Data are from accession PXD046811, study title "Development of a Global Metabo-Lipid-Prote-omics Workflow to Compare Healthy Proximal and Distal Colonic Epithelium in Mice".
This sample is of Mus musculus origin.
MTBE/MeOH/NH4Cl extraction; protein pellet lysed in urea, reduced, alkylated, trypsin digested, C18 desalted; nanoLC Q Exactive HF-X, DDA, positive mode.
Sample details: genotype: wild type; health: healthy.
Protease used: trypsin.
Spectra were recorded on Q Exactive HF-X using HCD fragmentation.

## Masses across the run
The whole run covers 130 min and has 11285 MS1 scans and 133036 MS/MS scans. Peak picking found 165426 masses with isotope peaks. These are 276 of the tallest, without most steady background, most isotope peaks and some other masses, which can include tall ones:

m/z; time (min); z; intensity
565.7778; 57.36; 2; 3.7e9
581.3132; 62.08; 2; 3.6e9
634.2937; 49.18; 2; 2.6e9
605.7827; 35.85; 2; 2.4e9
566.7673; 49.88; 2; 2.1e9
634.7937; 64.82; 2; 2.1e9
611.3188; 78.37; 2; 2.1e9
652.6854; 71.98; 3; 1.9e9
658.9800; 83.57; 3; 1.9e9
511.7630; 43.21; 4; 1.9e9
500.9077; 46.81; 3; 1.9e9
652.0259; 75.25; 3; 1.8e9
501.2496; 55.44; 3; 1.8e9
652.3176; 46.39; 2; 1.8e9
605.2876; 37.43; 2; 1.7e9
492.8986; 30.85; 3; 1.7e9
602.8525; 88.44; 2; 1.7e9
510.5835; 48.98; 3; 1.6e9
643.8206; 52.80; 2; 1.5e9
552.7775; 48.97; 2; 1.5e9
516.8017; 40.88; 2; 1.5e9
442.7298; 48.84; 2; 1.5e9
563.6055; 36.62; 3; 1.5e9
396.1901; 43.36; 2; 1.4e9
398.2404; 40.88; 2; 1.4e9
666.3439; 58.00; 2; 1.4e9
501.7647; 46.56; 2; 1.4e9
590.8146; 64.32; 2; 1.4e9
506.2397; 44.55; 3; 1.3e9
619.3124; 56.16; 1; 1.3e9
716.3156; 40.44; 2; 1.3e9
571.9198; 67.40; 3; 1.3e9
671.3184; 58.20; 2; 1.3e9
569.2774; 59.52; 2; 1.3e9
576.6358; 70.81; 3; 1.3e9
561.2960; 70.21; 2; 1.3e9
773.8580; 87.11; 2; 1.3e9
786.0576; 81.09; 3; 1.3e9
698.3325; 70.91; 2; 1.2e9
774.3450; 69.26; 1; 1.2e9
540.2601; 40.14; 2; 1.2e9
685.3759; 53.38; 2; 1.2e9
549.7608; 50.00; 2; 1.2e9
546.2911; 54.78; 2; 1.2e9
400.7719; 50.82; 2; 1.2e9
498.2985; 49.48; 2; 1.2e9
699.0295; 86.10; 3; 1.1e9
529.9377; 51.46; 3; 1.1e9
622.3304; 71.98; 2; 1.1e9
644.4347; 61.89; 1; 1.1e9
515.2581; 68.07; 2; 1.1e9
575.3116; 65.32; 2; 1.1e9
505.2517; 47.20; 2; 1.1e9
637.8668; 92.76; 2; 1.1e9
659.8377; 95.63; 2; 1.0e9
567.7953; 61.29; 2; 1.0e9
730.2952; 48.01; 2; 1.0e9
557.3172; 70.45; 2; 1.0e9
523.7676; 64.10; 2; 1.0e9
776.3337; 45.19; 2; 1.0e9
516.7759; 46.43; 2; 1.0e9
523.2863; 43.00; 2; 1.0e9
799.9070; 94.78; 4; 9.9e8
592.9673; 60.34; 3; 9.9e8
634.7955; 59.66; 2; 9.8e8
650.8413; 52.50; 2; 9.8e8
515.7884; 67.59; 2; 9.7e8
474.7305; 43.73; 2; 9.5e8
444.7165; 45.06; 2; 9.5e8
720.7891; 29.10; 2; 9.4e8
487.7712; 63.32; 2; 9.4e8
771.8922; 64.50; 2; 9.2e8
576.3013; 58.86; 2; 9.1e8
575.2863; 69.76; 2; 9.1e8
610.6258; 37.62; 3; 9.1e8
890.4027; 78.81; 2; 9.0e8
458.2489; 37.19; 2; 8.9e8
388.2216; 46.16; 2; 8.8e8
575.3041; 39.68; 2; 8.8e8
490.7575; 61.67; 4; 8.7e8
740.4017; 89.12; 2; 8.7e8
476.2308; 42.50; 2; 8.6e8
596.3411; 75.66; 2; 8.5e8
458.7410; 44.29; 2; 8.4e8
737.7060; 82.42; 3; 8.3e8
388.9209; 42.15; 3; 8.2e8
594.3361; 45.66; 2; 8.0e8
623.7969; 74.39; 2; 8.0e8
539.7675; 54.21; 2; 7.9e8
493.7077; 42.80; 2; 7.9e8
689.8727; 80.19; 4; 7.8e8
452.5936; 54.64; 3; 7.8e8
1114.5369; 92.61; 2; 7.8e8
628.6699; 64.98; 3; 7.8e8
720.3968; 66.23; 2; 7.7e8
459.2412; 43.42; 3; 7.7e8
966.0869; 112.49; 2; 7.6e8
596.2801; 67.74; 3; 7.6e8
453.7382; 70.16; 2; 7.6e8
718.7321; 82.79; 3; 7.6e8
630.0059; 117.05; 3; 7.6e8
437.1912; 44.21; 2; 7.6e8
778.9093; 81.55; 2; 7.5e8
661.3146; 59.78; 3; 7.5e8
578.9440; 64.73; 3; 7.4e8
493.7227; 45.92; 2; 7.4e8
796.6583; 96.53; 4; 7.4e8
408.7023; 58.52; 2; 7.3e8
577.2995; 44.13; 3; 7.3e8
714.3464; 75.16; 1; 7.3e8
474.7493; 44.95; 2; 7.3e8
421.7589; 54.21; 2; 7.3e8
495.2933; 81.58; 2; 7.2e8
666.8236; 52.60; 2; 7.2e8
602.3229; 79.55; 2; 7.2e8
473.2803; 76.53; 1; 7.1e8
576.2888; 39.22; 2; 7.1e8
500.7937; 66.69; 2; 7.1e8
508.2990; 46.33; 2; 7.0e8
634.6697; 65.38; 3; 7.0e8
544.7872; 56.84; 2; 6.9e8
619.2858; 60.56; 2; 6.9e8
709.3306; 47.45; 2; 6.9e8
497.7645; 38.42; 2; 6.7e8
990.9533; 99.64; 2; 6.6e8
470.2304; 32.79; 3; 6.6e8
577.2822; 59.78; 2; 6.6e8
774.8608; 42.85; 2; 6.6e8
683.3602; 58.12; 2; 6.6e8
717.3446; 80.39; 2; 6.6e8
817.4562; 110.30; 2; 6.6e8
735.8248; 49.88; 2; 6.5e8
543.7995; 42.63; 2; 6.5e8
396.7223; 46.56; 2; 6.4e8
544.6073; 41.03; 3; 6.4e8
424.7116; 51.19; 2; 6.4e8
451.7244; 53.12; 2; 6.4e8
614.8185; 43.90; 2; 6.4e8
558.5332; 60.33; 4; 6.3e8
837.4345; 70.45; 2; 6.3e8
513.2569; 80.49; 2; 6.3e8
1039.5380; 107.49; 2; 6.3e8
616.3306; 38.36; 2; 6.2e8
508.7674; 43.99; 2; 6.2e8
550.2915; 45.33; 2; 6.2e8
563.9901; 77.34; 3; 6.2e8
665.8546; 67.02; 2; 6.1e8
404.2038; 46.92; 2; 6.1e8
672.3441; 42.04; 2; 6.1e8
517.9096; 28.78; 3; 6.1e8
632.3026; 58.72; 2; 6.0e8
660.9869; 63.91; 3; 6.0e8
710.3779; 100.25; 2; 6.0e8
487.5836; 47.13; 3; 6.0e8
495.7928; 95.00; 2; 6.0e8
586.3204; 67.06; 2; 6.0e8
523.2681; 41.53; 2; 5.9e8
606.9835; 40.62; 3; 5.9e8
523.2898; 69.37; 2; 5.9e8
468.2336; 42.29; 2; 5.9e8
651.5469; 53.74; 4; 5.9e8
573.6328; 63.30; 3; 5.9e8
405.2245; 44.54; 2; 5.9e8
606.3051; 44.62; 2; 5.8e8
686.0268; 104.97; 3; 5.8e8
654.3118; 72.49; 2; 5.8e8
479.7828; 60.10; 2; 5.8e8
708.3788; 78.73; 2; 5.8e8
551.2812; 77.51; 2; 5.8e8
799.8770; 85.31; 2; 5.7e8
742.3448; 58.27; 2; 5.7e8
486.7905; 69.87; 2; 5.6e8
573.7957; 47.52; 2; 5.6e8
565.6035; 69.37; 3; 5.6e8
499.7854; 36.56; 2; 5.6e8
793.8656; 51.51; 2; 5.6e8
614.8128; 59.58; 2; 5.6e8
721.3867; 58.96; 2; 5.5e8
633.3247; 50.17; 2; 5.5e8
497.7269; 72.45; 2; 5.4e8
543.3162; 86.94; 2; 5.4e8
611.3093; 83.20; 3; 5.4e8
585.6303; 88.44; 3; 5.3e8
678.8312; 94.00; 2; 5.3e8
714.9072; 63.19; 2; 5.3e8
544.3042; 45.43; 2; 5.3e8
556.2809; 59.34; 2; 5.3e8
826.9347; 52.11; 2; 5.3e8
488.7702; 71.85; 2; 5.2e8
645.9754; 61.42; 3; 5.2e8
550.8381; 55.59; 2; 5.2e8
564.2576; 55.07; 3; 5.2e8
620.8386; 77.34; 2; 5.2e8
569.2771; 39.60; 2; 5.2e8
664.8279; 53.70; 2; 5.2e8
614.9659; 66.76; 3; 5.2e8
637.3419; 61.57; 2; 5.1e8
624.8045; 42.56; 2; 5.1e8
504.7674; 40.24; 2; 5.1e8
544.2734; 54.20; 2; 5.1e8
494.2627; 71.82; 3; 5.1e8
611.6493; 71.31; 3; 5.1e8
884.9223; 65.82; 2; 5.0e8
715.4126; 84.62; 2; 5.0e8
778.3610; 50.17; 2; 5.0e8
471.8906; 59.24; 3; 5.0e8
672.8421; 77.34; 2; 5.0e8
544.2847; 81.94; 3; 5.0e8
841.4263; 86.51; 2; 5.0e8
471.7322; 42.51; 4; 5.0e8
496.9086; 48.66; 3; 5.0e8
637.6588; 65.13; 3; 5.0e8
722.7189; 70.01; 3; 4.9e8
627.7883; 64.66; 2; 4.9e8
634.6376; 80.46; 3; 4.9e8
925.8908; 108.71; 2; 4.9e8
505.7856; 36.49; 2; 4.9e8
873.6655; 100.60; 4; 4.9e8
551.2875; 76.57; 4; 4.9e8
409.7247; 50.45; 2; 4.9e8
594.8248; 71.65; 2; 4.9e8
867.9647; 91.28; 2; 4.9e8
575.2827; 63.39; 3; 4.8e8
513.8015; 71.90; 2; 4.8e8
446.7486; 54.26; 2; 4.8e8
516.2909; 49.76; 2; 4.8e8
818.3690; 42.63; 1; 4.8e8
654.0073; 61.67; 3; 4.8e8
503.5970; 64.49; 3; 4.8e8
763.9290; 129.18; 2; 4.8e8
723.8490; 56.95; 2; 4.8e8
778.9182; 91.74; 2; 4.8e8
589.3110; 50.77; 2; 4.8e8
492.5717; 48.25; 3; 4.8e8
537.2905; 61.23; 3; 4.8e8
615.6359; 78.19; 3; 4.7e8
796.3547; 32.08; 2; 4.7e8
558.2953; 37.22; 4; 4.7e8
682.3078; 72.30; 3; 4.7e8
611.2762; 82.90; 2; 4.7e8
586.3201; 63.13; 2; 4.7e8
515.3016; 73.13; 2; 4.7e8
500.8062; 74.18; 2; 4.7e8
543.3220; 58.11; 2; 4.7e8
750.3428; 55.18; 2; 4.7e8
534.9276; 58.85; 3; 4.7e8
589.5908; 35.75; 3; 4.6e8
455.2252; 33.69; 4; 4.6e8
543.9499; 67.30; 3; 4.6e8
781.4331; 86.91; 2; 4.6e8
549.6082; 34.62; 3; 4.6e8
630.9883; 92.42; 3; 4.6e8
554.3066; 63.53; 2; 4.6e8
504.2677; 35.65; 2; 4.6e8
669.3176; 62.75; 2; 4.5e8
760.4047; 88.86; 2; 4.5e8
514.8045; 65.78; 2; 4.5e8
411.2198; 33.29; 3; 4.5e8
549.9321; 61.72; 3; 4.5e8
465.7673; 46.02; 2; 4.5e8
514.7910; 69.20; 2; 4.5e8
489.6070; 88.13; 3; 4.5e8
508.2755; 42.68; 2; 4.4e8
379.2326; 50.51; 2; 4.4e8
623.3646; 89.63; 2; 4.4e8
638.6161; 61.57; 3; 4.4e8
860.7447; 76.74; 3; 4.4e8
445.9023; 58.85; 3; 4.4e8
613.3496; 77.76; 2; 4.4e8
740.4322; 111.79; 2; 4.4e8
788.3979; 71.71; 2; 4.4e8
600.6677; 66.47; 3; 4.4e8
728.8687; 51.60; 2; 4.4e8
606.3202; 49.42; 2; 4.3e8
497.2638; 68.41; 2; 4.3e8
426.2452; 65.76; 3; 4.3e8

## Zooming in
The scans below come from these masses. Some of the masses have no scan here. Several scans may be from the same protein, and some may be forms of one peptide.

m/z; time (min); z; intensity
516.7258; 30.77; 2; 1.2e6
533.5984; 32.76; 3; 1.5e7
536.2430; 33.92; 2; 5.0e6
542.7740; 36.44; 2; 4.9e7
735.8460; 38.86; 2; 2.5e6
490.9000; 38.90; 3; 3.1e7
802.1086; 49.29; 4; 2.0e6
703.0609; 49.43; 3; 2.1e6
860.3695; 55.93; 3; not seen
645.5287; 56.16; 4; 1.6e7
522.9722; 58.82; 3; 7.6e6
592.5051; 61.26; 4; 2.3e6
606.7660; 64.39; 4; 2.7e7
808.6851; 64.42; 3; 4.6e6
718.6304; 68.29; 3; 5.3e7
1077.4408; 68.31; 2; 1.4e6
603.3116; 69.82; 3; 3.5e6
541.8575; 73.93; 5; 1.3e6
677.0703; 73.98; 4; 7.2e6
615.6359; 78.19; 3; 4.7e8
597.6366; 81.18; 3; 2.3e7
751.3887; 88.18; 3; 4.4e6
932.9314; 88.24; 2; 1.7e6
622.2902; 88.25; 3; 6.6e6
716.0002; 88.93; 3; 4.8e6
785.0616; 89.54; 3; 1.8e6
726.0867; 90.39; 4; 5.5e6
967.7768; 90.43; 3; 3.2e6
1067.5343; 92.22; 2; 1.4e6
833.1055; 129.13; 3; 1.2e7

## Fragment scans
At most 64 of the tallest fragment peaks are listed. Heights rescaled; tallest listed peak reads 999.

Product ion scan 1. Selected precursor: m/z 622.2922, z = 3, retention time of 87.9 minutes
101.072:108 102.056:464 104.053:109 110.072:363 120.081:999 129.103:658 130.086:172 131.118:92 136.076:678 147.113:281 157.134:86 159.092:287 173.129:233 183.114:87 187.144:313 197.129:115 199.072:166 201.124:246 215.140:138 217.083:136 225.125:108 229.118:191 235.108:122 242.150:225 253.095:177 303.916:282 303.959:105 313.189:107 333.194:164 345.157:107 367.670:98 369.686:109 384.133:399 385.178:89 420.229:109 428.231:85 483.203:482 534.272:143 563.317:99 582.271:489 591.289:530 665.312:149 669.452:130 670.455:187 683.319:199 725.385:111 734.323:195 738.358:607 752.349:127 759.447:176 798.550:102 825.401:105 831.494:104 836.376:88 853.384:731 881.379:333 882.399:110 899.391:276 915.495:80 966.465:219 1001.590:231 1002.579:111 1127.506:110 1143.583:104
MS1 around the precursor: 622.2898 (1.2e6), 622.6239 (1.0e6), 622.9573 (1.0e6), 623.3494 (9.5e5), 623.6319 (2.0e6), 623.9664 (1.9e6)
Possible sequences:
- DHMVVTSELDFGNSWK 0.99
From: Mucin-2 (Muc2, Q80Z19)
Peak assignments:
imm F 120.08
y7 853.38
y1-H2O 129.10
y6 738.36
y5 591.29
b5 582.27
b4 483.20
imm E 102.06
b3 384.13
imm H 110.07
b8-H2O 881.38
imm W 159.09
y1 147.11
b8 899.39
internal VT 201.12
internal VT-CO 173.13
y8 966.47
b6 683.32
internal LD 229.12
b2 253.10
y1-NH3 130.09
internal SE-H2O 199.07
y2 333.19
b6-H2O 665.31
y4 534.27
internal SE 217.08
b7-H2O 752.35
b10 1127.51
y6^2+ 369.69
y3 420.23
imm M 104.05
internal VT-H2O 183.11

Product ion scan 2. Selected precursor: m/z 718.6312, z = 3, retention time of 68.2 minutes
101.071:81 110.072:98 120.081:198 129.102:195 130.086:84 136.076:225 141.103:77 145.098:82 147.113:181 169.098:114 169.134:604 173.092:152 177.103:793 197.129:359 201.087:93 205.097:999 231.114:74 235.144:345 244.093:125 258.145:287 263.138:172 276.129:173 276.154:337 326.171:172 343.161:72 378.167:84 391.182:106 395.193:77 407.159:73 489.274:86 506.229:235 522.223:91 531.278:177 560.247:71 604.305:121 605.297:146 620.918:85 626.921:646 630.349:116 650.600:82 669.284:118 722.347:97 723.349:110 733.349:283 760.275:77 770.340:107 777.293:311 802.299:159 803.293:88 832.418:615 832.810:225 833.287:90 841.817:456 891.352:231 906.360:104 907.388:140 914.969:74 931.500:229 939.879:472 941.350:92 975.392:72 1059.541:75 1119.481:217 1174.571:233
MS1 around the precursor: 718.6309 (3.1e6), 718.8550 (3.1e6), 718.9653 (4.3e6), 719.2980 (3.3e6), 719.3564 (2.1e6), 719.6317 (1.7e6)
Possible sequences:
- GFAPVEGC(cam)GC(cam)PDHTFMDEK 0.99
From: Mucin-2 (Muc2, Q80Z19)
Peak assignments:
b2 205.10
a2 177.10
y16^3+ 626.92
internal PV-CO 169.13
b17^2+ 939.88
y14^2+ 841.82
internal PV 197.13
y2 276.15
y13^2+ 777.29
y2-H2O 258.15
y15^2+ 891.35
y14-H2O^2+ 832.81
y9 1119.48
imm F 120.08
y1-H2O 129.10
y1 147.11
b3 276.13
internal PVE 326.17
y7 907.39
y5 669.28
internal AP 169.10
y6 770.34
y3 391.18
imm H 110.07
y4 522.22
y1-NH3 130.09
y17^3+ 650.60
internal AP-CO 141.10
y17^2+ 975.39
y9^2+ 560.25
Likely also present: VYDQVVEDLNSR [z=2] - b2 263.14, b3 378.17, y5 604.31, b5 605.30, y6 733.35, y7 832.42, y9 1059.54, y10 1174.57

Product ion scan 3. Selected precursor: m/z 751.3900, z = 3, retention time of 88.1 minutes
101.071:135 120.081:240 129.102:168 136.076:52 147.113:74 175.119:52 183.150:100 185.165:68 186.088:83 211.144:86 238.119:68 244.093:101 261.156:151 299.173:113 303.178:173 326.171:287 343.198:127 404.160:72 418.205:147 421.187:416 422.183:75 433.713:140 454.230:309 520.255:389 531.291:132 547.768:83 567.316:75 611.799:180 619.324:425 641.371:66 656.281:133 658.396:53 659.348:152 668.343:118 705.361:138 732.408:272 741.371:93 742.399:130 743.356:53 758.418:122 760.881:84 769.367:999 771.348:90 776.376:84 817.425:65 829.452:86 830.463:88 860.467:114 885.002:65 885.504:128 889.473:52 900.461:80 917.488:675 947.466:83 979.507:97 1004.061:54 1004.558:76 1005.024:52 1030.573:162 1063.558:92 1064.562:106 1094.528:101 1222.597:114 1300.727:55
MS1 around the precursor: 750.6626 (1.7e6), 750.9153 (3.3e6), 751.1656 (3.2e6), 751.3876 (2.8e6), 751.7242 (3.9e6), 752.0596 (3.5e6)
Possible sequences:
- AVM(ox)HSNIPLDQLGQIVVC(cam)NK 0.99
From: Mucin-2 (Muc2, Q80Z19)
Peak assignments:
b7 769.37
y8 917.49
y5 619.32
y3 421.19
y4 520.26
internal PLDQ 454.23
internal PLD 326.17
y6 732.41
b11^2+ 611.80
y1-H2O 129.10
y9 1030.57
y2 261.16
b8^2+ 433.71
imm Q 101.07
b6 656.28
y13^2+ 742.40
b12^2+ 668.34
b11 1222.60
y7 860.47
internal QLG 299.17
internal DQ 244.09
b10 1094.53
internal IP-CO 183.15
b9 979.51
a7 741.37
internal IP 211.14
b14^2+ 760.88
internal GQ 186.09
b10^2+ 547.77
y8-NH3 900.46
internal PLDQL 567.32
y1 147.11
y3-NH3 404.16
b15^2+ 817.43

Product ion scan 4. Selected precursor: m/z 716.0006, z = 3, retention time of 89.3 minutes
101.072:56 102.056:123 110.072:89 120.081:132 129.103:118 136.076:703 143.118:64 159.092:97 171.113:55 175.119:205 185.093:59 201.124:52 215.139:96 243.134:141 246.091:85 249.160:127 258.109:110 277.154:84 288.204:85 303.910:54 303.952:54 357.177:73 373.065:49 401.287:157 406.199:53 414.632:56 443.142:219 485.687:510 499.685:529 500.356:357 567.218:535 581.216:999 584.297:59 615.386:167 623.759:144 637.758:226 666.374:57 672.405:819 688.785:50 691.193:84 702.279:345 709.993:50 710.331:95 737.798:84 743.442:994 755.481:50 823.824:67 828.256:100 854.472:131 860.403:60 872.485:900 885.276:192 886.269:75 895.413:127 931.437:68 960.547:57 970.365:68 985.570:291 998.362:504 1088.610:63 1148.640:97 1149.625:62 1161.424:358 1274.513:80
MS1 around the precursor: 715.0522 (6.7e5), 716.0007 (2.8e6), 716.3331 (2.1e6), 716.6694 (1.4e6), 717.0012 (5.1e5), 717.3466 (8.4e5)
Possible sequences:
- C(pyrocam)SC(cam)YHHGLYLEAGDVILR 0.75
From: Mucin-2 (Muc2, Q80Z19), if the peptide is right
Peak assignments:
b9^2+ 581.22
y7 743.44
y8 872.49
y6 672.41
imm Y 136.08
b8^2+ 499.69
b8 998.36
b9 1161.42
y4 500.36
b11^2+ 702.28
y9 985.57
b10^2+ 637.76
b7^2+ 443.14
y1 175.12
b7 885.28
y5 615.39
y3 401.29
internal LE 243.13
y8-H2O 854.47
internal LY-CO 249.16
imm E 102.06
internal EAG 258.11
b6 828.26
y10 1148.64
internal LE-CO 215.14
prec-NH3^3+ 710.33
imm H 110.07
y2 288.20
internal LY 277.15
b5 691.19
b12^2+ 737.80
b10 1274.51
a8 970.37
b14^2+ 823.82
internal GL-CO 143.12
b6^2+ 414.63
internal GL 171.11
internal YLE 406.20
prec-H2O^3+ 709.99
b3-H2O 373.07

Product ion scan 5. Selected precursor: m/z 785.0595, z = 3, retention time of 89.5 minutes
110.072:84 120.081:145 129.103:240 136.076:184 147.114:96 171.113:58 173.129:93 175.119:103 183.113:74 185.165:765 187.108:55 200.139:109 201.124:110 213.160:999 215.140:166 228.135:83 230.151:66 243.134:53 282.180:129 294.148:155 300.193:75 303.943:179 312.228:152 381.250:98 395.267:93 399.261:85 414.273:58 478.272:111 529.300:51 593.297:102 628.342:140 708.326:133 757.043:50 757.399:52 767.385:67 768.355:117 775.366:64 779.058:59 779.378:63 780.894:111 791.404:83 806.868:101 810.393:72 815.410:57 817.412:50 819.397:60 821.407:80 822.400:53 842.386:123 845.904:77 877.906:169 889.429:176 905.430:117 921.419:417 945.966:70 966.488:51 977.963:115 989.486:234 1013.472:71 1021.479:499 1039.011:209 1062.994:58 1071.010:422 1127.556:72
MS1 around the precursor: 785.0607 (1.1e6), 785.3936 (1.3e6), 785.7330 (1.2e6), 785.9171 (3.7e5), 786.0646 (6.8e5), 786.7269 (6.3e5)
Possible sequences:
- VLVSLSAAGRDEGNYLDDALM(ox)K 0.99
From: Annexin A4 (Anxa4, P97429)
Peak assignments:
b2 213.16
a2 185.17
y19^2+ 1021.48
y20^2+ 1071.01
y17^2+ 921.42
y1-H2O 129.10
y19-CH4SO^2+ 989.49
y20-CH4SO^2+ 1039.01
imm Y 136.08
y16^2+ 877.91
y2 294.15
b3 312.23
b13^2+ 628.34
y6 708.33
internal LVS-H2O 282.18
y15^2+ 842.39
y18^2+ 977.96
y4 478.27
internal SL 201.12
y5 593.30
y14^2+ 806.87
b4-H2O 381.25
y1 147.11
internal SL-CO 173.13
b4 399.26
y7 821.41
y16-CH4SO^2+ 845.90
internal LVS 300.19
internal SL-H2O 183.11
y15-CH4SO^2+ 810.39
y21^2+ 1127.56
y18-CH4SO^2+ 945.97
y2-CH4SO 230.15
prec-H2O^3+ 779.06
y4-CH4SO 414.27
internal VS 187.11
y5-CH4SO 529.30

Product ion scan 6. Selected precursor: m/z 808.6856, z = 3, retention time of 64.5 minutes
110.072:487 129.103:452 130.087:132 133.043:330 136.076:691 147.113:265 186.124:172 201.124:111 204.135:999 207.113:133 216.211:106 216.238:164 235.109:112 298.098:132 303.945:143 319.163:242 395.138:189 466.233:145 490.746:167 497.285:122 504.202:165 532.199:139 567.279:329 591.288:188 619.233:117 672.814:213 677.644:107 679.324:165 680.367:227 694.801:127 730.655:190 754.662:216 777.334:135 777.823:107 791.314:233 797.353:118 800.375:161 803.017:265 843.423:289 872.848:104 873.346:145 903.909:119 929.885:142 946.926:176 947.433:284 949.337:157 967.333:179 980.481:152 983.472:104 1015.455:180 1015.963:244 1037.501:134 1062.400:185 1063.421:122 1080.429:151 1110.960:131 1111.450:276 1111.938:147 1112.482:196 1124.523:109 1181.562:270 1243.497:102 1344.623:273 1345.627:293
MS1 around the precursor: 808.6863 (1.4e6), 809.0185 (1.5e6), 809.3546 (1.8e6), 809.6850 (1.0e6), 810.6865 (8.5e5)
Possible sequences:
- YAC(cam)HSTC(cam)SIYGSGHYITFDGK 0.99
From: Mucin-2 (Muc2, Q80Z19)
Peak assignments:
y2 204.14
imm Y 136.08
imm H 110.07
y1-H2O 129.10
imm C(cam) 133.04
y5 567.28
y12 iso1 1345.63
y7 843.42
y17^2+ iso1 947.43
y12 1344.62
y11 1181.56
prec-NH3^3+ 803.02
y1 147.11
y18^2+ iso1 1015.96
y3 319.16
b14^2+ 791.31
y6 680.37
y12^2+ 672.81
y19^3+ 730.66
b3 395.14
y11^2+ 591.29
b9-H2O 1062.40
y18^2+ 1015.46
b8 967.33
y17^2+ 946.93
y2-H2O 186.12
y8^2+ 490.75
a4 504.20
b8-H2O 949.34
y8 980.48
b9 1080.43
y4 466.23
b15^2+ iso1 873.35
b4 532.20
y9 1037.50
a2 207.11
y1-NH3 130.09
internal C(cam)H 298.10
b19^2+ 1110.96
b5 619.23
b2 235.11
internal SI 201.12
y10 1124.52
b15^2+ 872.85
b10 1243.50

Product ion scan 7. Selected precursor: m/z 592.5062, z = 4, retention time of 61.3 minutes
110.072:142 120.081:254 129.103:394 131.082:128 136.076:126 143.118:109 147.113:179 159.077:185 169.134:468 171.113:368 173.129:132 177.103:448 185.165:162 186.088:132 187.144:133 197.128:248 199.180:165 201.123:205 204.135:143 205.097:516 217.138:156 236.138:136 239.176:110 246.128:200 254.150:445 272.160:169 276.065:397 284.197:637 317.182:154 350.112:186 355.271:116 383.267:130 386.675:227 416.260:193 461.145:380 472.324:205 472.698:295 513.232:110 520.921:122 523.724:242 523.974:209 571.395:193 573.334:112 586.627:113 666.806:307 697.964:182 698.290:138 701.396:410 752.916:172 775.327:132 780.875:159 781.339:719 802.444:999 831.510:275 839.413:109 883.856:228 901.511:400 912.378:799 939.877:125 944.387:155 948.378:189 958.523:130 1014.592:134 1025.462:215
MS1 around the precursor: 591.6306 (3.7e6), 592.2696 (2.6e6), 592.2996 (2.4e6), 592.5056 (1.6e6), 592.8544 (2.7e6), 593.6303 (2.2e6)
Against scan 2, the neutral mass is about 213.12 Da heavier. Recurring here: scan 2's b2 and b17^2+. Moved by the same mass, divided by the ion's charge: that scan's y9^2+ to 666.81 (y11^2+ here), y13^2+ to 883.86 (y15^2+ here), y14^2+ to 948.38 (y16^2+ here), y16^3+ to 697.96 (y18^3+ here).
Possible sequences:
- GFAPVEGC(cam)GC(cam)PDHTFMDEKGR 0.90
From: Mucin-2 (Muc2, Q80Z19)
Peak assignments:
b2 205.10
a2 177.10
y11^2+ 666.81
imm F 120.08
y18^4+ 523.72
y15^2+ 883.86
y18^4+ iso1 523.97
y16^2+ 948.38
y18^3+ 697.96
imm H 110.07
y4-H2O^2+ 236.14
y13^2+ 775.33
b17^2+ 939.88
Likely also present: VALVTGAAQGIGK [z=2] - y1 147.11, b2 171.11, y2 204.14, b3 284.20, b4 383.27, y6 573.33, y8 701.40, y9 802.44, y10 901.51, y11 1014.59

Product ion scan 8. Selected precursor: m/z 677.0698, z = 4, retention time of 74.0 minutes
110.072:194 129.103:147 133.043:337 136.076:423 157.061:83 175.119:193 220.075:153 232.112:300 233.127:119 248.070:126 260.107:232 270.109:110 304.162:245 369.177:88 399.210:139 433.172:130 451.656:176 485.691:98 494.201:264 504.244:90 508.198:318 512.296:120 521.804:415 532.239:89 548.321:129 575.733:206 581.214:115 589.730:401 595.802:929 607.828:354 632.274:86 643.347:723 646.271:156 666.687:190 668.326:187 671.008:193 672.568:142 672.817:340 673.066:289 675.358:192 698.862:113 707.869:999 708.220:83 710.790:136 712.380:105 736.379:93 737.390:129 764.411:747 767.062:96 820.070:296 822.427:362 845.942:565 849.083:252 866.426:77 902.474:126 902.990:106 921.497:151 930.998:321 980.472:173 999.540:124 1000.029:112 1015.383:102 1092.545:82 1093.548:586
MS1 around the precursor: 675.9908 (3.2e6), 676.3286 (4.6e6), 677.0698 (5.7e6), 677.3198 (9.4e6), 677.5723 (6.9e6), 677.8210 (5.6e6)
Possible sequences:
- C(cam)SC(cam)YHHGLYLEAGDVILRQEER 0.99
From: Mucin-2 (Muc2, Q80Z19)
Peak assignments:
y12^2+ 707.87
y13^2+ 764.41
y11^2+ 643.35
y14^2+ 845.94
imm Y 136.08
y8^2+ 521.80
b9^2+ 589.73
y10^2+ 607.83
prec-NH3^4+ 672.82
a1 133.04
y16^2+ 931.00
b8^2+ 508.20
y20^3+ 820.07
prec-NH3^4+ iso1 673.07
y21^3+ 849.08
y2 304.16
imm H 110.07
y1 175.12
y17^3+ 666.69
b7^2+ 451.66
b10^2+ 646.27
a2 220.08
prec-H2O^4+ 672.57
b11^2+ 710.79
b2 248.07
y12-H2O^2+ 698.86
b8 1015.38
b5 708.22

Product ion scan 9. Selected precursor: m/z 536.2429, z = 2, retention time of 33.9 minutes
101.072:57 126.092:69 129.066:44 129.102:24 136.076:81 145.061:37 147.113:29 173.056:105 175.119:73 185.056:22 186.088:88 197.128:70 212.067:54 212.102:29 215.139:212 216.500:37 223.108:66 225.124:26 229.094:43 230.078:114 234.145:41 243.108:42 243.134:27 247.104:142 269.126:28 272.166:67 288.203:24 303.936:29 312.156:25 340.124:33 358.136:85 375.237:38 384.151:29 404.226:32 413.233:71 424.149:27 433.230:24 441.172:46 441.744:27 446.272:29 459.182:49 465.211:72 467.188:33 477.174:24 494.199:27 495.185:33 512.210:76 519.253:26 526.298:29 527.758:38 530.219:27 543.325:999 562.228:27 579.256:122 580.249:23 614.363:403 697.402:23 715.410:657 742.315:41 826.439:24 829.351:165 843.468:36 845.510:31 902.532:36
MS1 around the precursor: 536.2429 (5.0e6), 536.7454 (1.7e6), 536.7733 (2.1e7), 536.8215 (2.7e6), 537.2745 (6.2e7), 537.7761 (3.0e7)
Possible sequences:
- EISYNGC(cam)TK 0.99
From: Mucin-2 (Muc2, Q80Z19)
Peak assignments:
a2 215.14
y7 829.35
y5 579.26
imm Y 136.08
y4 465.21
y6 742.32
y1 147.11
y5-NH3 562.23
b2 243.13
b2-H2O 225.12
b3-H2O 312.16
y1-H2O 129.10
Likely also present: DGGQTAPASIR [z=2] - b2 173.06, y1 175.12, b3 230.08, y2 288.20, b4 358.14, y3 375.24, y4 446.27, b5 459.18, b6 530.22, y5 543.33, y6 614.36, y7 715.41, y8 843.47

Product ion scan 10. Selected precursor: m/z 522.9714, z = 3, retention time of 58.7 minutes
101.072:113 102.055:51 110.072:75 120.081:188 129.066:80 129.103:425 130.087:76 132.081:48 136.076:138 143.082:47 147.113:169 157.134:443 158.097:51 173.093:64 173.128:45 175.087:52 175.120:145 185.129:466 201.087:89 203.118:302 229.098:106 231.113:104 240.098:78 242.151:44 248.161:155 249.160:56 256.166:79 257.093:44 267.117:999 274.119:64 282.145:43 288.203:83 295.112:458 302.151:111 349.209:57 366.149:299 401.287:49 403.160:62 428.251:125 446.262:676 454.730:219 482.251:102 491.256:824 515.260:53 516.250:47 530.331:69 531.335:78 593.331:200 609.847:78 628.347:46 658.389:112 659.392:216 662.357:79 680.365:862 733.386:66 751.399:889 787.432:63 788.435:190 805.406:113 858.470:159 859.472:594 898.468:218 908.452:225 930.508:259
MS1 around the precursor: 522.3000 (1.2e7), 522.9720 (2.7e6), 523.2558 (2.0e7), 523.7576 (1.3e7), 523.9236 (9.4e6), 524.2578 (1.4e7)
Possible sequences:
- QQYIILKPGEIHK 0.60
From: Mucin-2 (Muc2, Q80Z19), if the peptide is right
Peak assignments:
y6 680.37
y1-H2O 129.10
y1 147.11
imm Y 136.08
a1 101.07
y6-H2O 662.36
b2-NH3 240.10
y1-NH3 130.09
imm H 110.07
b3-NH3 403.16
b4-H2O 515.26
imm E 102.06
b4-NH3 516.25
b5-H2O 628.35
Likely also present: M(ox)FASFPTTK [z=2] - y2 248.16, b2 295.11, y3 349.21, b3 366.15, y4 446.26, y5 593.33, y7 751.40, y8 898.47

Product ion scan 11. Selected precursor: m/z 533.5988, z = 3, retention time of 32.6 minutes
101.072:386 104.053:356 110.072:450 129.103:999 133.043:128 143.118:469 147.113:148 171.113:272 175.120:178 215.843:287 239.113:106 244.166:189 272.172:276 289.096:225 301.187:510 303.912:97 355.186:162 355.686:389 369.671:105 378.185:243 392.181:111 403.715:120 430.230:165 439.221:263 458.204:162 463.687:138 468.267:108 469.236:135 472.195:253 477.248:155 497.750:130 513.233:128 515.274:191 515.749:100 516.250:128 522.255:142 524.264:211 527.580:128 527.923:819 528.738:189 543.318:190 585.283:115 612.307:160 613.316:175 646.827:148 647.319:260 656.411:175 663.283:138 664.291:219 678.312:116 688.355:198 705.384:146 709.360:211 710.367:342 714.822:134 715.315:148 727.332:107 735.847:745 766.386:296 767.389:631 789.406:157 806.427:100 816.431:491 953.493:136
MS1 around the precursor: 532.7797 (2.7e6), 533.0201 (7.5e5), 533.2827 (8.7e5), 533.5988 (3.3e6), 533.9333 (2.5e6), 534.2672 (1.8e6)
Possible sequences:
- KC(cam)QQTHC(cam)IIEGPK 0.99
From: Mucin-2 (Muc2, Q80Z19)
Peak assignments:
y1-H2O 129.10
prec-NH3^3+ 527.92
y12^2+ 735.85
y3 301.19
y7 816.43
imm H 110.07
imm Q 101.07
y11-NH3^2+ 647.32
b7^2+ 472.20
internal HC(cam)II 524.26
y5 543.32
y2 244.17
b8^2+ 528.74
y4 430.23
y8^2+ 477.25
y1 147.11
y11-H2O^2+ 646.83
b7-NH3^2+ 463.69
y8 953.49
imm C(cam) 133.04
internal C(cam)IIE 516.25
b11^2+ 678.31
b9^2+ 585.28
b6^2+ 392.18
y12-NH3^2+ 727.33

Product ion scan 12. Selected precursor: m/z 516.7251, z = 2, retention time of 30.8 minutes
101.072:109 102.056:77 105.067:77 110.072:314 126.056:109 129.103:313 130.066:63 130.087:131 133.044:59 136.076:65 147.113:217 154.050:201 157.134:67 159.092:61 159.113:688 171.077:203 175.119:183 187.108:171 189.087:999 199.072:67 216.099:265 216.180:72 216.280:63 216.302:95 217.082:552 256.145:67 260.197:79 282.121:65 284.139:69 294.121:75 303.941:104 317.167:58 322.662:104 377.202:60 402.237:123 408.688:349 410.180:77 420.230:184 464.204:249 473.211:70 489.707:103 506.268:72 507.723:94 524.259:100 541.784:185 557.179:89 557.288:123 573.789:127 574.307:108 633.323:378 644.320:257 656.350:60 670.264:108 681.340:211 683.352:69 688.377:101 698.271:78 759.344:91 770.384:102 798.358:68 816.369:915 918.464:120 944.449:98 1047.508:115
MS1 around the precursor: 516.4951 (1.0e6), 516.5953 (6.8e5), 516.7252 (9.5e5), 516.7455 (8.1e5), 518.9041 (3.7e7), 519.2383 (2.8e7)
Possible sequences:
- SEGDSHC(cam)LK 0.99
From: Mucin-2 (Muc2, Q80Z19)
Peak assignments:
a2 189.09
y7 816.37
b2 217.08
y7^2+ 408.69
imm H 110.07
y1-H2O 129.10
y5 644.32
y8-H2O^2+ 464.20
y1 147.11
y3 420.23
y1-NH3 130.09
y4 557.29
y5^2+ 322.66
prec-H2O^2+ 507.72
y6 759.34
y2 260.20
imm E 102.06
y8^2+ 473.21
y7-H2O 798.36
b2-H2O 199.07
imm C(cam) 133.04

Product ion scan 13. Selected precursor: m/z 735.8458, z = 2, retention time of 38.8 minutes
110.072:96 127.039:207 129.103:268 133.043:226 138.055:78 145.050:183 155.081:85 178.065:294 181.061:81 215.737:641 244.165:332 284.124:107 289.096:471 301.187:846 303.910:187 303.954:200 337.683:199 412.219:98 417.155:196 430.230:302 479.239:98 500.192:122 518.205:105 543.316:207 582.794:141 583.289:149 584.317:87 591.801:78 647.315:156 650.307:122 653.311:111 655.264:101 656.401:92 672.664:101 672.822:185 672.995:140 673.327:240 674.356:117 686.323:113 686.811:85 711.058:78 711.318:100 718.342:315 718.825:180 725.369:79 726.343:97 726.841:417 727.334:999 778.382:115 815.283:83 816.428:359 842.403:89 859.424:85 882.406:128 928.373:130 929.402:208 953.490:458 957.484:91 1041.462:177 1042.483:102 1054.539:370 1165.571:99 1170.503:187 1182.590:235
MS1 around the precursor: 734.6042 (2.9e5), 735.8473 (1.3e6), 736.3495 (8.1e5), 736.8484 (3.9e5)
Against scan 11, the neutral mass is about 128.10 Da lighter. Shared peaks include that scan's y2, y3, y4, y5, y7 and y8.
Possible sequences:
- C(cam)QQTHC(cam)IIEGPK 0.99
From: Mucin-2 (Muc2, Q80Z19)
Peak assignments:
prec-NH3^2+ 727.33
y3 301.19
b2 289.10
y8 953.49
prec-H2O^2+ 726.84
y9 1054.54
y7 816.43
y2 244.17
y4 430.23
y1-H2O 129.10
y10 1182.59
a1 133.04
y5 543.32
b3 417.16
b9 1170.50
b8 1041.46
y11-NH3^2+ 647.32
y10-NH3^2+ 583.29
y10-H2O^2+ 582.79
b7 928.37
b4-H2O 500.19
internal EGP 284.12
b4 518.21
b5 655.26
y10-NH3 1165.57
y4-H2O 412.22
imm H 110.07
y6 656.40
internal GP 155.08
b6 815.28
y10^2+ 591.80

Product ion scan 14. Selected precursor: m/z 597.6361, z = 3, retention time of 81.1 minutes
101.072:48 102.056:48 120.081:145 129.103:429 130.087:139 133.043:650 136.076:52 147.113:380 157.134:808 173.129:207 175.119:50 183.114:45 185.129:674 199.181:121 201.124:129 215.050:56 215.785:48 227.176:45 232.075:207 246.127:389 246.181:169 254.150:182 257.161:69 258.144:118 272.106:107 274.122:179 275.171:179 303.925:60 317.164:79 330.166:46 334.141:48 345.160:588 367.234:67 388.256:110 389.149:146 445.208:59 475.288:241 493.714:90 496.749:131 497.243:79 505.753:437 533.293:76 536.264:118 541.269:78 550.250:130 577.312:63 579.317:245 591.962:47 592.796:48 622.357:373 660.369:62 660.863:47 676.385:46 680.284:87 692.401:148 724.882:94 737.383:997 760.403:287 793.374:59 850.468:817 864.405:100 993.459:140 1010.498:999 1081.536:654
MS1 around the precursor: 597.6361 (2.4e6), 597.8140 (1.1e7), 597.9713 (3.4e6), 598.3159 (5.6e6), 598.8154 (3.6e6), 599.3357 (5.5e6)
Possible sequences:
- C(pyrocam)KAERPTC(cam)LLGFEVK 0.75
From: Mucin-2 (Muc2, Q80Z19), if the peptide is right
Peak assignments:
imm C(cam) 133.04
y1-H2O 129.10
y1 147.11
y13^2+ 760.40
y5 579.32
y2 246.18
y6 692.40
imm F 120.08
y1-NH3 130.09
b9^2+ 550.25
b2 272.11
y12^2+ 724.88
b8^2+ 493.71
y11^2+ 660.37
imm E 102.06
prec-NH3^3+ 591.96

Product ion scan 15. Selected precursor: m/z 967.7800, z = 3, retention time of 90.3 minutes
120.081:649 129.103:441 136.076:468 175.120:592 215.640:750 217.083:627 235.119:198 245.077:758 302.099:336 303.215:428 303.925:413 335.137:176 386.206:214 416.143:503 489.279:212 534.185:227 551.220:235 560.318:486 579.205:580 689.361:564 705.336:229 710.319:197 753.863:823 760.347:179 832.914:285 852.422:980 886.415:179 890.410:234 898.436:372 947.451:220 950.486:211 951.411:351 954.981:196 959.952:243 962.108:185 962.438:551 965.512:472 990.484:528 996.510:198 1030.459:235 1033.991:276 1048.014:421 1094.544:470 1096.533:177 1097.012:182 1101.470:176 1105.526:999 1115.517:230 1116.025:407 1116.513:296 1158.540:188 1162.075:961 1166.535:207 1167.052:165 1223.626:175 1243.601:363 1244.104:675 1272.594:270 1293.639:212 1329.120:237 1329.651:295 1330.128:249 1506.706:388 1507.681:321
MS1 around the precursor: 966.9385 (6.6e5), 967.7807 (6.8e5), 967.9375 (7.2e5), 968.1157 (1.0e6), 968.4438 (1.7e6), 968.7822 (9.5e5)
Possible sequences:
- DEGNYLDDALMKQDAQELYEAGEKR 0.99
From: Annexin A4 (Anxa4, P97429)
Peak assignments:
y19^2+ 1105.53
y7 852.42
y20^2+ 1162.08
b2 245.08
y21^2+ iso1 1244.10
a2 217.08
y1 175.12
b5 579.21
y6 689.36
prec-NH3^3+ iso1 962.44
y17^2+ 990.48
b4 416.14
y5 560.32
y8 965.51
y9 1094.54
imm Y 136.08
y2 303.22
y18^2+ 1048.01
y15^2+ 898.44
y21^2+ 1243.60
b3 302.10
y14^2+ 832.91
y23^2+ 1329.12
internal AGEK 386.21
y4 489.28
y11 1293.64
y16^2+ 954.98
prec-NH3^3+ 962.11
y19-NH3^2+ 1097.01
y13-NH3^2+ 760.35
y19-H2O^2+ 1096.53
internal GNY 335.14

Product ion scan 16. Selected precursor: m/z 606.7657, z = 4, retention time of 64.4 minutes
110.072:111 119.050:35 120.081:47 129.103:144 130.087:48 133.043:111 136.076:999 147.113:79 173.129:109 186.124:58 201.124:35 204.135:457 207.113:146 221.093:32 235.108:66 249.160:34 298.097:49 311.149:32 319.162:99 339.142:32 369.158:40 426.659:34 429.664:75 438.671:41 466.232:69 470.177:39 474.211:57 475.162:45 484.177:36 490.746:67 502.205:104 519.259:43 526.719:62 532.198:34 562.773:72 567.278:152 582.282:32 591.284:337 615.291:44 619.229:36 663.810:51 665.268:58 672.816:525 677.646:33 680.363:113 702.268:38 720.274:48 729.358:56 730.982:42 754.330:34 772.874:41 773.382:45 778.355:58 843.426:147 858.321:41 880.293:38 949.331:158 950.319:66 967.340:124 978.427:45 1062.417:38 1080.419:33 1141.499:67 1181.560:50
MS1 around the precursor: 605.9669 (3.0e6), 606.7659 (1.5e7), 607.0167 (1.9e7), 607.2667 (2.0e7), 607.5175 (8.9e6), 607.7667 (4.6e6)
Same neutral mass as scan 6, in a different charge state and at about the same time. Recurring here: scan 6's y4, y5, y6, y7, y8^2+, y11, y11^2+ and y12^2+.
Possible sequences:
- YAC(cam)HSTC(cam)SIYGSGHYITFDGK 0.99
From: Mucin-2 (Muc2, Q80Z19)
Peak assignments:
imm Y 136.08
y12^2+ 672.82
y2 204.14
y11^2+ 591.28
b8-H2O 949.33
y5 567.28
y7 843.43
a2 207.11
y1-H2O 129.10
b8 967.34
y6 680.36
imm C(cam) 133.04
imm H 110.07
internal SI-CO 173.13
y3 319.16
y1 147.11
y10^2+ 562.77
y4 466.23
y8^2+ 490.75
b2 235.11
y2-H2O 186.12
y13^2+ 729.36
y12-H2O^2+ 663.81
y11 1181.56
internal C(cam)H 298.10
b6 720.27
y1-NH3 130.09
imm F 120.08
y14^2+ iso1 773.38
y9^2+ 519.26
y14^2+ 772.87
b9-H2O 1062.42
b6-H2O 702.27
b5 619.23
b8^2+ 484.18
internal SI 201.12
b4 532.20
y20^3+ 754.33
b9 1080.42
internal YG 221.09
internal GSGH 339.14
y11-H2O^2+ 582.28

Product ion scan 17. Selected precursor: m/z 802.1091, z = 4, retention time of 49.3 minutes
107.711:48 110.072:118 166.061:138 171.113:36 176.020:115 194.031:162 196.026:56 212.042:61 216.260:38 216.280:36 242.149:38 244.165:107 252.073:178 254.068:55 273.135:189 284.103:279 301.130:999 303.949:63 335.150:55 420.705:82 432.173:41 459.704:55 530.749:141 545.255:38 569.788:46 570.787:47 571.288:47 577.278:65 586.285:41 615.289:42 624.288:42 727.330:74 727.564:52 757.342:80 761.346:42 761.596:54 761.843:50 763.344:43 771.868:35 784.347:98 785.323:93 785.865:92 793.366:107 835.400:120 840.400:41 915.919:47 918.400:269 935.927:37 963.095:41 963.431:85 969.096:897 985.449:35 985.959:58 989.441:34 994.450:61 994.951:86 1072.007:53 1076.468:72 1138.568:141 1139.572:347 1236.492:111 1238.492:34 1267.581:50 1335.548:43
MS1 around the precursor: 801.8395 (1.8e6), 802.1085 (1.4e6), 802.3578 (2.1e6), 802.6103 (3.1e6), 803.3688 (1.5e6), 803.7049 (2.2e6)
Possible sequences:
- YHPTKENGGDRETFTHVC(cam)SAPEDIEC(cam)R 0.90
From: Mucin-2 (Muc2, Q80Z19)
Peak assignments:
b2 301.13
y25^3+ 969.10
y7 918.40
a2 273.14
imm H 110.07
y10 1236.49
y9 1076.47
y4 577.28
y2 335.15
y7^2+ 459.70
y26^4+ iso1 761.60
y26^4+ iso2 761.84
b20^3+ 763.34
b16^3+ 624.29
y26^4+ 761.35
b16^2+ 935.93
y8 989.44

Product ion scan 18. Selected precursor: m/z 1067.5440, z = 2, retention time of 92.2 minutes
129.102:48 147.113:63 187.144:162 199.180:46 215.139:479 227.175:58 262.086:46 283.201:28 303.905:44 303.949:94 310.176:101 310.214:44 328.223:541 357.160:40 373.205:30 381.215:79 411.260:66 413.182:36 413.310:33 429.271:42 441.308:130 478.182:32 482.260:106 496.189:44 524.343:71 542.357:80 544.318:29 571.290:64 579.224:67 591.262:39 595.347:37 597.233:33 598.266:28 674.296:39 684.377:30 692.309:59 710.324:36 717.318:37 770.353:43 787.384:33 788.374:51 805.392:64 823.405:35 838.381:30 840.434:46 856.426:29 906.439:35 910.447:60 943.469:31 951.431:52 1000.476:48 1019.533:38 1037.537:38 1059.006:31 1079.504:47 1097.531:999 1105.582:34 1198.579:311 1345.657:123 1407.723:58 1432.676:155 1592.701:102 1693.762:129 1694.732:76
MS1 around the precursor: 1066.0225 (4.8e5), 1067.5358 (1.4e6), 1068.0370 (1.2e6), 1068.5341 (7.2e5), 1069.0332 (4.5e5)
Possible sequences:
- TIIITC(cam)SFTPGSC(cam)TLTAYK 0.90
From: Pre-mRNA-processing-splicing factor 8 (Prpf8, Q99PV0)
Peak assignments:
y10 1097.53
b3 328.22
b2 215.14
y11 1198.58
a2 187.14
y13 1432.68
b4 441.31
y15 1693.76
y12 1345.66
y4 482.26
y14 1592.70
y2 310.18
b5 542.36
y3 381.22
b5-H2O 524.34
y1 147.11
internal II 227.18
y9 1000.48
y1-H2O 129.10
internal TC(cam) 262.09
internal II-CO 199.18
b3-H2O 310.21
internal TC(cam)SF 496.19
b9 1037.54
b9-H2O 1019.53
y5 595.35
a4 413.31
prec-NH3^2+ 1059.01
y8 943.47
b6-H2O 684.38
y15-H2O^2+ 838.38
y7 856.43

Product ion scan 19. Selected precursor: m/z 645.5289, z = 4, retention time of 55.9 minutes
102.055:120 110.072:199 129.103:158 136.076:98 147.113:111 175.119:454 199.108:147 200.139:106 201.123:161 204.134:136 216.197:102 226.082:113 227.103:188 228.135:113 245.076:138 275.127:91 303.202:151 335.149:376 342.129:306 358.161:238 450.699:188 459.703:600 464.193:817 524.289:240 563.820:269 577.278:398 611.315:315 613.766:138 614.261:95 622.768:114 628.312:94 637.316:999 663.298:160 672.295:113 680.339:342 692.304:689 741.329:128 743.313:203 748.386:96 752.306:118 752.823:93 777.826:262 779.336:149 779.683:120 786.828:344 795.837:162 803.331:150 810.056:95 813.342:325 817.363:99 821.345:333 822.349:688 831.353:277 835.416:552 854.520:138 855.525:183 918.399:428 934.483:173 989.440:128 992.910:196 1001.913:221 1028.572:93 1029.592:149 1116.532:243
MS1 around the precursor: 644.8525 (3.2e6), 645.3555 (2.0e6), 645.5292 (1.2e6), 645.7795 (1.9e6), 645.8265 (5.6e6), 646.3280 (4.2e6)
Against scan 17, the neutral mass is about 626.32 Da lighter. The peaks in common include that scan's y2, y4, y7, y7^2+ and y8. Moved by the same mass, divided by the ion's charge: scan 17's b16^2+ to 622.77 (b11^2+ here).
Possible sequences:
- ENGGDRETFTHVC(cam)SAPEDIEC(cam)R 0.99
From: Mucin-2 (Muc2, Q80Z19)
Peak assignments:
y3 464.19
y5 692.30
b15-H2O^2+ 822.35
y7^2+ 459.70
y1 175.12
y7 918.40
y4 577.28
y2 335.15
b14-H2O^2+ 786.83
y6 821.35
internal PED 342.13
b15^2+ 831.35
internal EDI 358.16
b18^2+ 1001.91
b13-H2O^2+ 743.31
imm H 110.07
b18-H2O^2+ 992.91
y7-H2O^2+ 450.70
internal PE 227.10
b14^2+ 795.84
b12-H2O^2+ 663.30
y6-H2O 803.33
y20^3+ 779.34
internal PE-CO 199.11
internal ED 245.08
b11-H2O^2+ 613.77
y8 989.44
y18^3+ 741.33
a1 102.06
b11^2+ 622.77
b12^2+ 672.30
b2-H2O 226.08
y21^3+ 817.36
b11-NH3^2+ 614.26

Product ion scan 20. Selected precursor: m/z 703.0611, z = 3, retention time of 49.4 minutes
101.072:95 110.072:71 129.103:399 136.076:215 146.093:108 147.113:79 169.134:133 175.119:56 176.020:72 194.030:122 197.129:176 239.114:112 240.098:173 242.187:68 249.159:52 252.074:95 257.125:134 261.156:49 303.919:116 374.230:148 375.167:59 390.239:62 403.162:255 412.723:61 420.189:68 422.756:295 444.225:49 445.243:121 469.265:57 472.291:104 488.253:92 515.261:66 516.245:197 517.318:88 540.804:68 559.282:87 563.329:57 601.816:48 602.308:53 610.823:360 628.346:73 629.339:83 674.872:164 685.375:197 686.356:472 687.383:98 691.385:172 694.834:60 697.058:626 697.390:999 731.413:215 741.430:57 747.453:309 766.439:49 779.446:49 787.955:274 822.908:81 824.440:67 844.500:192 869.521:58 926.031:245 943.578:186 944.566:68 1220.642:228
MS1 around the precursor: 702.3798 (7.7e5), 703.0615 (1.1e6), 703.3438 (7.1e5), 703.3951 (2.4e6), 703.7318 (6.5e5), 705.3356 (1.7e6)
Possible sequences:
- QQYIILKPGEIHKNPSNK 0.99
From: Mucin-2 (Muc2, Q80Z19)
Peak assignments:
prec-NH3^3+ 697.39
prec-H2O^3+ 697.06
y1-H2O 129.10
y11^2+ 610.82
y14^2+ 787.96
b3-NH3 403.16
y16^2+ 926.03
y11 1220.64
imm Y 136.08
y13^2+ 731.41
b4-NH3 516.25
y15^2+ 844.50
b2-NH3 240.10
y12^2+ 674.87
b2 257.13
y4 445.24
b2-H2O 239.11
y6 687.38
a1 101.07
y5 559.28
y1 147.11
b5-H2O 628.35
imm H 110.07
b3 420.19
internal LK 242.19
y7 824.44
b4-H2O 515.26
internal YII 390.24
y7^2+ 412.72
b7-H2O 869.52
b6-H2O 741.43
y8^2+ 469.27
y11-NH3^2+ 602.31
y2 261.16
y14-NH3^2+ 779.45
b13-NH3^2+ 766.44
y11-H2O^2+ 601.82

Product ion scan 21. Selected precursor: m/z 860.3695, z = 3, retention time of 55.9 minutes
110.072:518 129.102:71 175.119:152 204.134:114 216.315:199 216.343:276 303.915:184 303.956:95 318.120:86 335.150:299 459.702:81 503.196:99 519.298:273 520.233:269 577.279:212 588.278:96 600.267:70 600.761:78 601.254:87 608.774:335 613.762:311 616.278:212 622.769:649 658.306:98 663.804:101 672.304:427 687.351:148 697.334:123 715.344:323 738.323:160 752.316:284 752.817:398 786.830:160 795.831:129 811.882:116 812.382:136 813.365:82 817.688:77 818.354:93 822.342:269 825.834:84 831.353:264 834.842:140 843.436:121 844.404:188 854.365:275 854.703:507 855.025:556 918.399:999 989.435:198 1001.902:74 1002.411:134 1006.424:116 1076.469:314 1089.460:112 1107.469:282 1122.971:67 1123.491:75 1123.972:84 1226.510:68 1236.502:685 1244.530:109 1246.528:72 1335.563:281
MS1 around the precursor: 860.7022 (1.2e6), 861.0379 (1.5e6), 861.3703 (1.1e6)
Same neutral mass as scan 19, at another charge and at about the same time. Recurring here: that scan's b15^2+, b18^2+, y1, y2, y4, y7, y7^2+ and y8.
Possible sequences:
- ENGGDRETFTHVC(cam)SAPEDIEC(cam)R 0.90
From: Mucin-2 (Muc2, Q80Z19)
Peak assignments:
y7 918.40
y10 1236.50
b11^2+ 622.77
imm H 110.07
prec-NH3^3+ 854.70
b12^2+ 672.30
b13^2+ iso1 752.82
y9 1076.47
b11-H2O^2+ 613.76
y2 335.15
b13^2+ 752.32
b10 1107.47
y11 1335.56
prec-H2O^3+ 854.37
b15-H2O^2+ 822.34
b15^2+ 831.35
y4 577.28
y8 989.44
b14-H2O^2+ 786.83
y1 175.12
b18^2+ iso1 1002.41
b14^2+ 795.83
b9 1006.42
b10-H2O 1089.46
b11 1244.53
y2-NH3 318.12
y7^2+ 459.70
b18^2+ 1001.90
b11-H2O 1226.51
b20^2+ 1122.97

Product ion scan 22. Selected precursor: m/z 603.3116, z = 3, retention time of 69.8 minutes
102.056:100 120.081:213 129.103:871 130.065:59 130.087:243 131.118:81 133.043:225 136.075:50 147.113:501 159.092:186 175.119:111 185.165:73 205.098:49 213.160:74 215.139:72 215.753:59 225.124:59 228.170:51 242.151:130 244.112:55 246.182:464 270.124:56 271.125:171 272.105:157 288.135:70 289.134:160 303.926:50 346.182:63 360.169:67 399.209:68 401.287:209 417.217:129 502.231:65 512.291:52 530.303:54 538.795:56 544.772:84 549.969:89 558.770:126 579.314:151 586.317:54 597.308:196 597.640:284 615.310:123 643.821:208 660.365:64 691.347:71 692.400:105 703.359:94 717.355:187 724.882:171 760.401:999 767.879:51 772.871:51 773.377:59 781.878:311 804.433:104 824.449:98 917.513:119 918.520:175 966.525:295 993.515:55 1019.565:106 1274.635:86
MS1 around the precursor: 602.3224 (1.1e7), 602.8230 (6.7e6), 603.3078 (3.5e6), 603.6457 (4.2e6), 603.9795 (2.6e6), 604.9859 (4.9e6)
Possible sequences:
- C(cam)KAERPTC(cam)LLGFEVK 0.99
From: Mucin-2 (Muc2, Q80Z19)
Peak assignments:
y13^2+ 760.40
y1-H2O 129.10
y1 147.11
y2 246.18
b13^2+ 781.88
prec-NH3^3+ 597.64
y1-NH3 130.09
a1 133.04
imm F 120.08
b11^2+ 643.82
prec-H2O^3+ 597.31
b12^2+ 717.36
y12^2+ 724.88
b2-H2O 271.13
b2 289.13
b2-NH3 272.11
y5 579.31
b9^2+ 558.77
b10^2+ 615.31
y6 692.40
imm E 102.06
y14^2+ 824.45
y14^3+ 549.97
b3 360.17
b8^2+ 502.23
y11^2+ 660.37
b13-H2O^2+ iso1 773.38
b13-H2O^2+ 772.87
y2-H2O 228.17
internal GF 205.10

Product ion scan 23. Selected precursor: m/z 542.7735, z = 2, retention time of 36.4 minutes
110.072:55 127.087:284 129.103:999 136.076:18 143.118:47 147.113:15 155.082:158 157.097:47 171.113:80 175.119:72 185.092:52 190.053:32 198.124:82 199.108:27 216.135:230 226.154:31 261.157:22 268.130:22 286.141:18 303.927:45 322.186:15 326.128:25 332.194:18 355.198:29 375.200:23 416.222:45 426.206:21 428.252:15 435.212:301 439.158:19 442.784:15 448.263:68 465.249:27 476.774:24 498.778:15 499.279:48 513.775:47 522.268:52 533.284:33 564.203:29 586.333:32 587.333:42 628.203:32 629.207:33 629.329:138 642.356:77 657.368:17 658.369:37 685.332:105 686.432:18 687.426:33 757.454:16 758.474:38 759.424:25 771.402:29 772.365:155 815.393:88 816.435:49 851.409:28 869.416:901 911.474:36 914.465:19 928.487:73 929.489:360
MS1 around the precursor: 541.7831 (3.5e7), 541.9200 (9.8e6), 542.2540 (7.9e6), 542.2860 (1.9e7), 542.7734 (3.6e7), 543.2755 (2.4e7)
Possible sequences:
- SKPSYFAER 0.99
From: Annexin A4 (Anxa4, P97429)
Peak assignments:
y7 869.42
y7^2+ 435.21
b2 216.14
y6 772.37
y5 685.33
b2-H2O 198.12
y1 175.12
y4 522.27
y7-H2O 851.41
b2-NH3 199.11
y3 375.20
y7-H2O^2+ 426.21
imm Y 136.08
Likely also present: MGHAGAIIAGGK [z=2] - y1 147.11, y3 261.16, b3 326.13, y4 332.19, y9 757.45

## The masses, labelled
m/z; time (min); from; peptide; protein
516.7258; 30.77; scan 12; SEGDSHC(cam)LK; Muc2
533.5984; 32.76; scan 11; KC(cam)QQTHC(cam)IIEGPK; Muc2
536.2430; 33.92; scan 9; EISYNGC(cam)TK; Muc2
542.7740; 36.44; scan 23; SKPSYFAER; Anxa4
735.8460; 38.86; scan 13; C(cam)QQTHC(cam)IIEGPK; Muc2
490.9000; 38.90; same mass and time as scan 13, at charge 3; C(cam)QQTHC(cam)IIEGPK; Muc2
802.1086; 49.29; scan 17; YHPTKENGGDRETFTHVC(cam)SAPEDIEC(cam)R; Muc2
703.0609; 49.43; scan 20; QQYIILKPGEIHKNPSNK; Muc2
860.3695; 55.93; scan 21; ENGGDRETFTHVC(cam)SAPEDIEC(cam)R; Muc2
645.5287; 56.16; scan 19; ENGGDRETFTHVC(cam)SAPEDIEC(cam)R; Muc2
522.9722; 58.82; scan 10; QQYIILKPGEIHK (uncertain); Muc2, if the peptide is right
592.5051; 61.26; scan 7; GFAPVEGC(cam)GC(cam)PDHTFMDEKGR; Muc2
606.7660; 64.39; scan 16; YAC(cam)HSTC(cam)SIYGSGHYITFDGK; Muc2
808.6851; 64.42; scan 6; YAC(cam)HSTC(cam)SIYGSGHYITFDGK; Muc2
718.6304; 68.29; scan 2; GFAPVEGC(cam)GC(cam)PDHTFMDEK; Muc2
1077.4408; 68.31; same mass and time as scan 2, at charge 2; GFAPVEGC(cam)GC(cam)PDHTFMDEK; Muc2
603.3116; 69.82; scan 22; C(cam)KAERPTC(cam)LLGFEVK; Muc2
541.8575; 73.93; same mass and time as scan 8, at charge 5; C(cam)SC(cam)YHHGLYLEAGDVILRQEER; Muc2
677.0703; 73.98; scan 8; C(cam)SC(cam)YHHGLYLEAGDVILRQEER; Muc2
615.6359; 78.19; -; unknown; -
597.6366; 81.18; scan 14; C(pyrocam)KAERPTC(cam)LLGFEVK (uncertain); Muc2, if the peptide is right
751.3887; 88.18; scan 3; AVM(ox)HSNIPLDQLGQIVVC(cam)NK; Muc2
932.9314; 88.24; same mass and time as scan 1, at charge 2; DHMVVTSELDFGNSWK; Muc2
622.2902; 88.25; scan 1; DHMVVTSELDFGNSWK; Muc2
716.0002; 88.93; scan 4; C(pyrocam)SC(cam)YHHGLYLEAGDVILR (uncertain); Muc2, if the peptide is right
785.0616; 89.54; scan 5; VLVSLSAAGRDEGNYLDDALM(ox)K; Anxa4
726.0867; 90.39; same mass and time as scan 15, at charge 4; DEGNYLDDALMKQDAQELYEAGEKR; Anxa4
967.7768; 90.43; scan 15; DEGNYLDDALMKQDAQELYEAGEKR; Anxa4
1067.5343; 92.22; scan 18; TIIITC(cam)SFTPGSC(cam)TLTAYK; Prpf8
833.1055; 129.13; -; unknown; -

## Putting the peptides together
- Scans 1, 2, 3, 6, 7, 8, 9, 11, 12, 13, 16, 17, 19, 20, 21 and 22: 14 peptides of Mucin-2 (Muc2, Q80Z19). These scans cover residues 680-709, 716-737, 853-873, 1005-1020, 1307-1333, 2915-2934, 4288-4302, 4385-4415 and 4479-4487 of its 4576 residues. Scans 4, 10 and 14 may belong here too.
- Scans 5, 15 and 23: 3 peptides of Annexin A4 (Anxa4, P97429). These scans cover residues 151-185 and 245-253 of its 319 residues.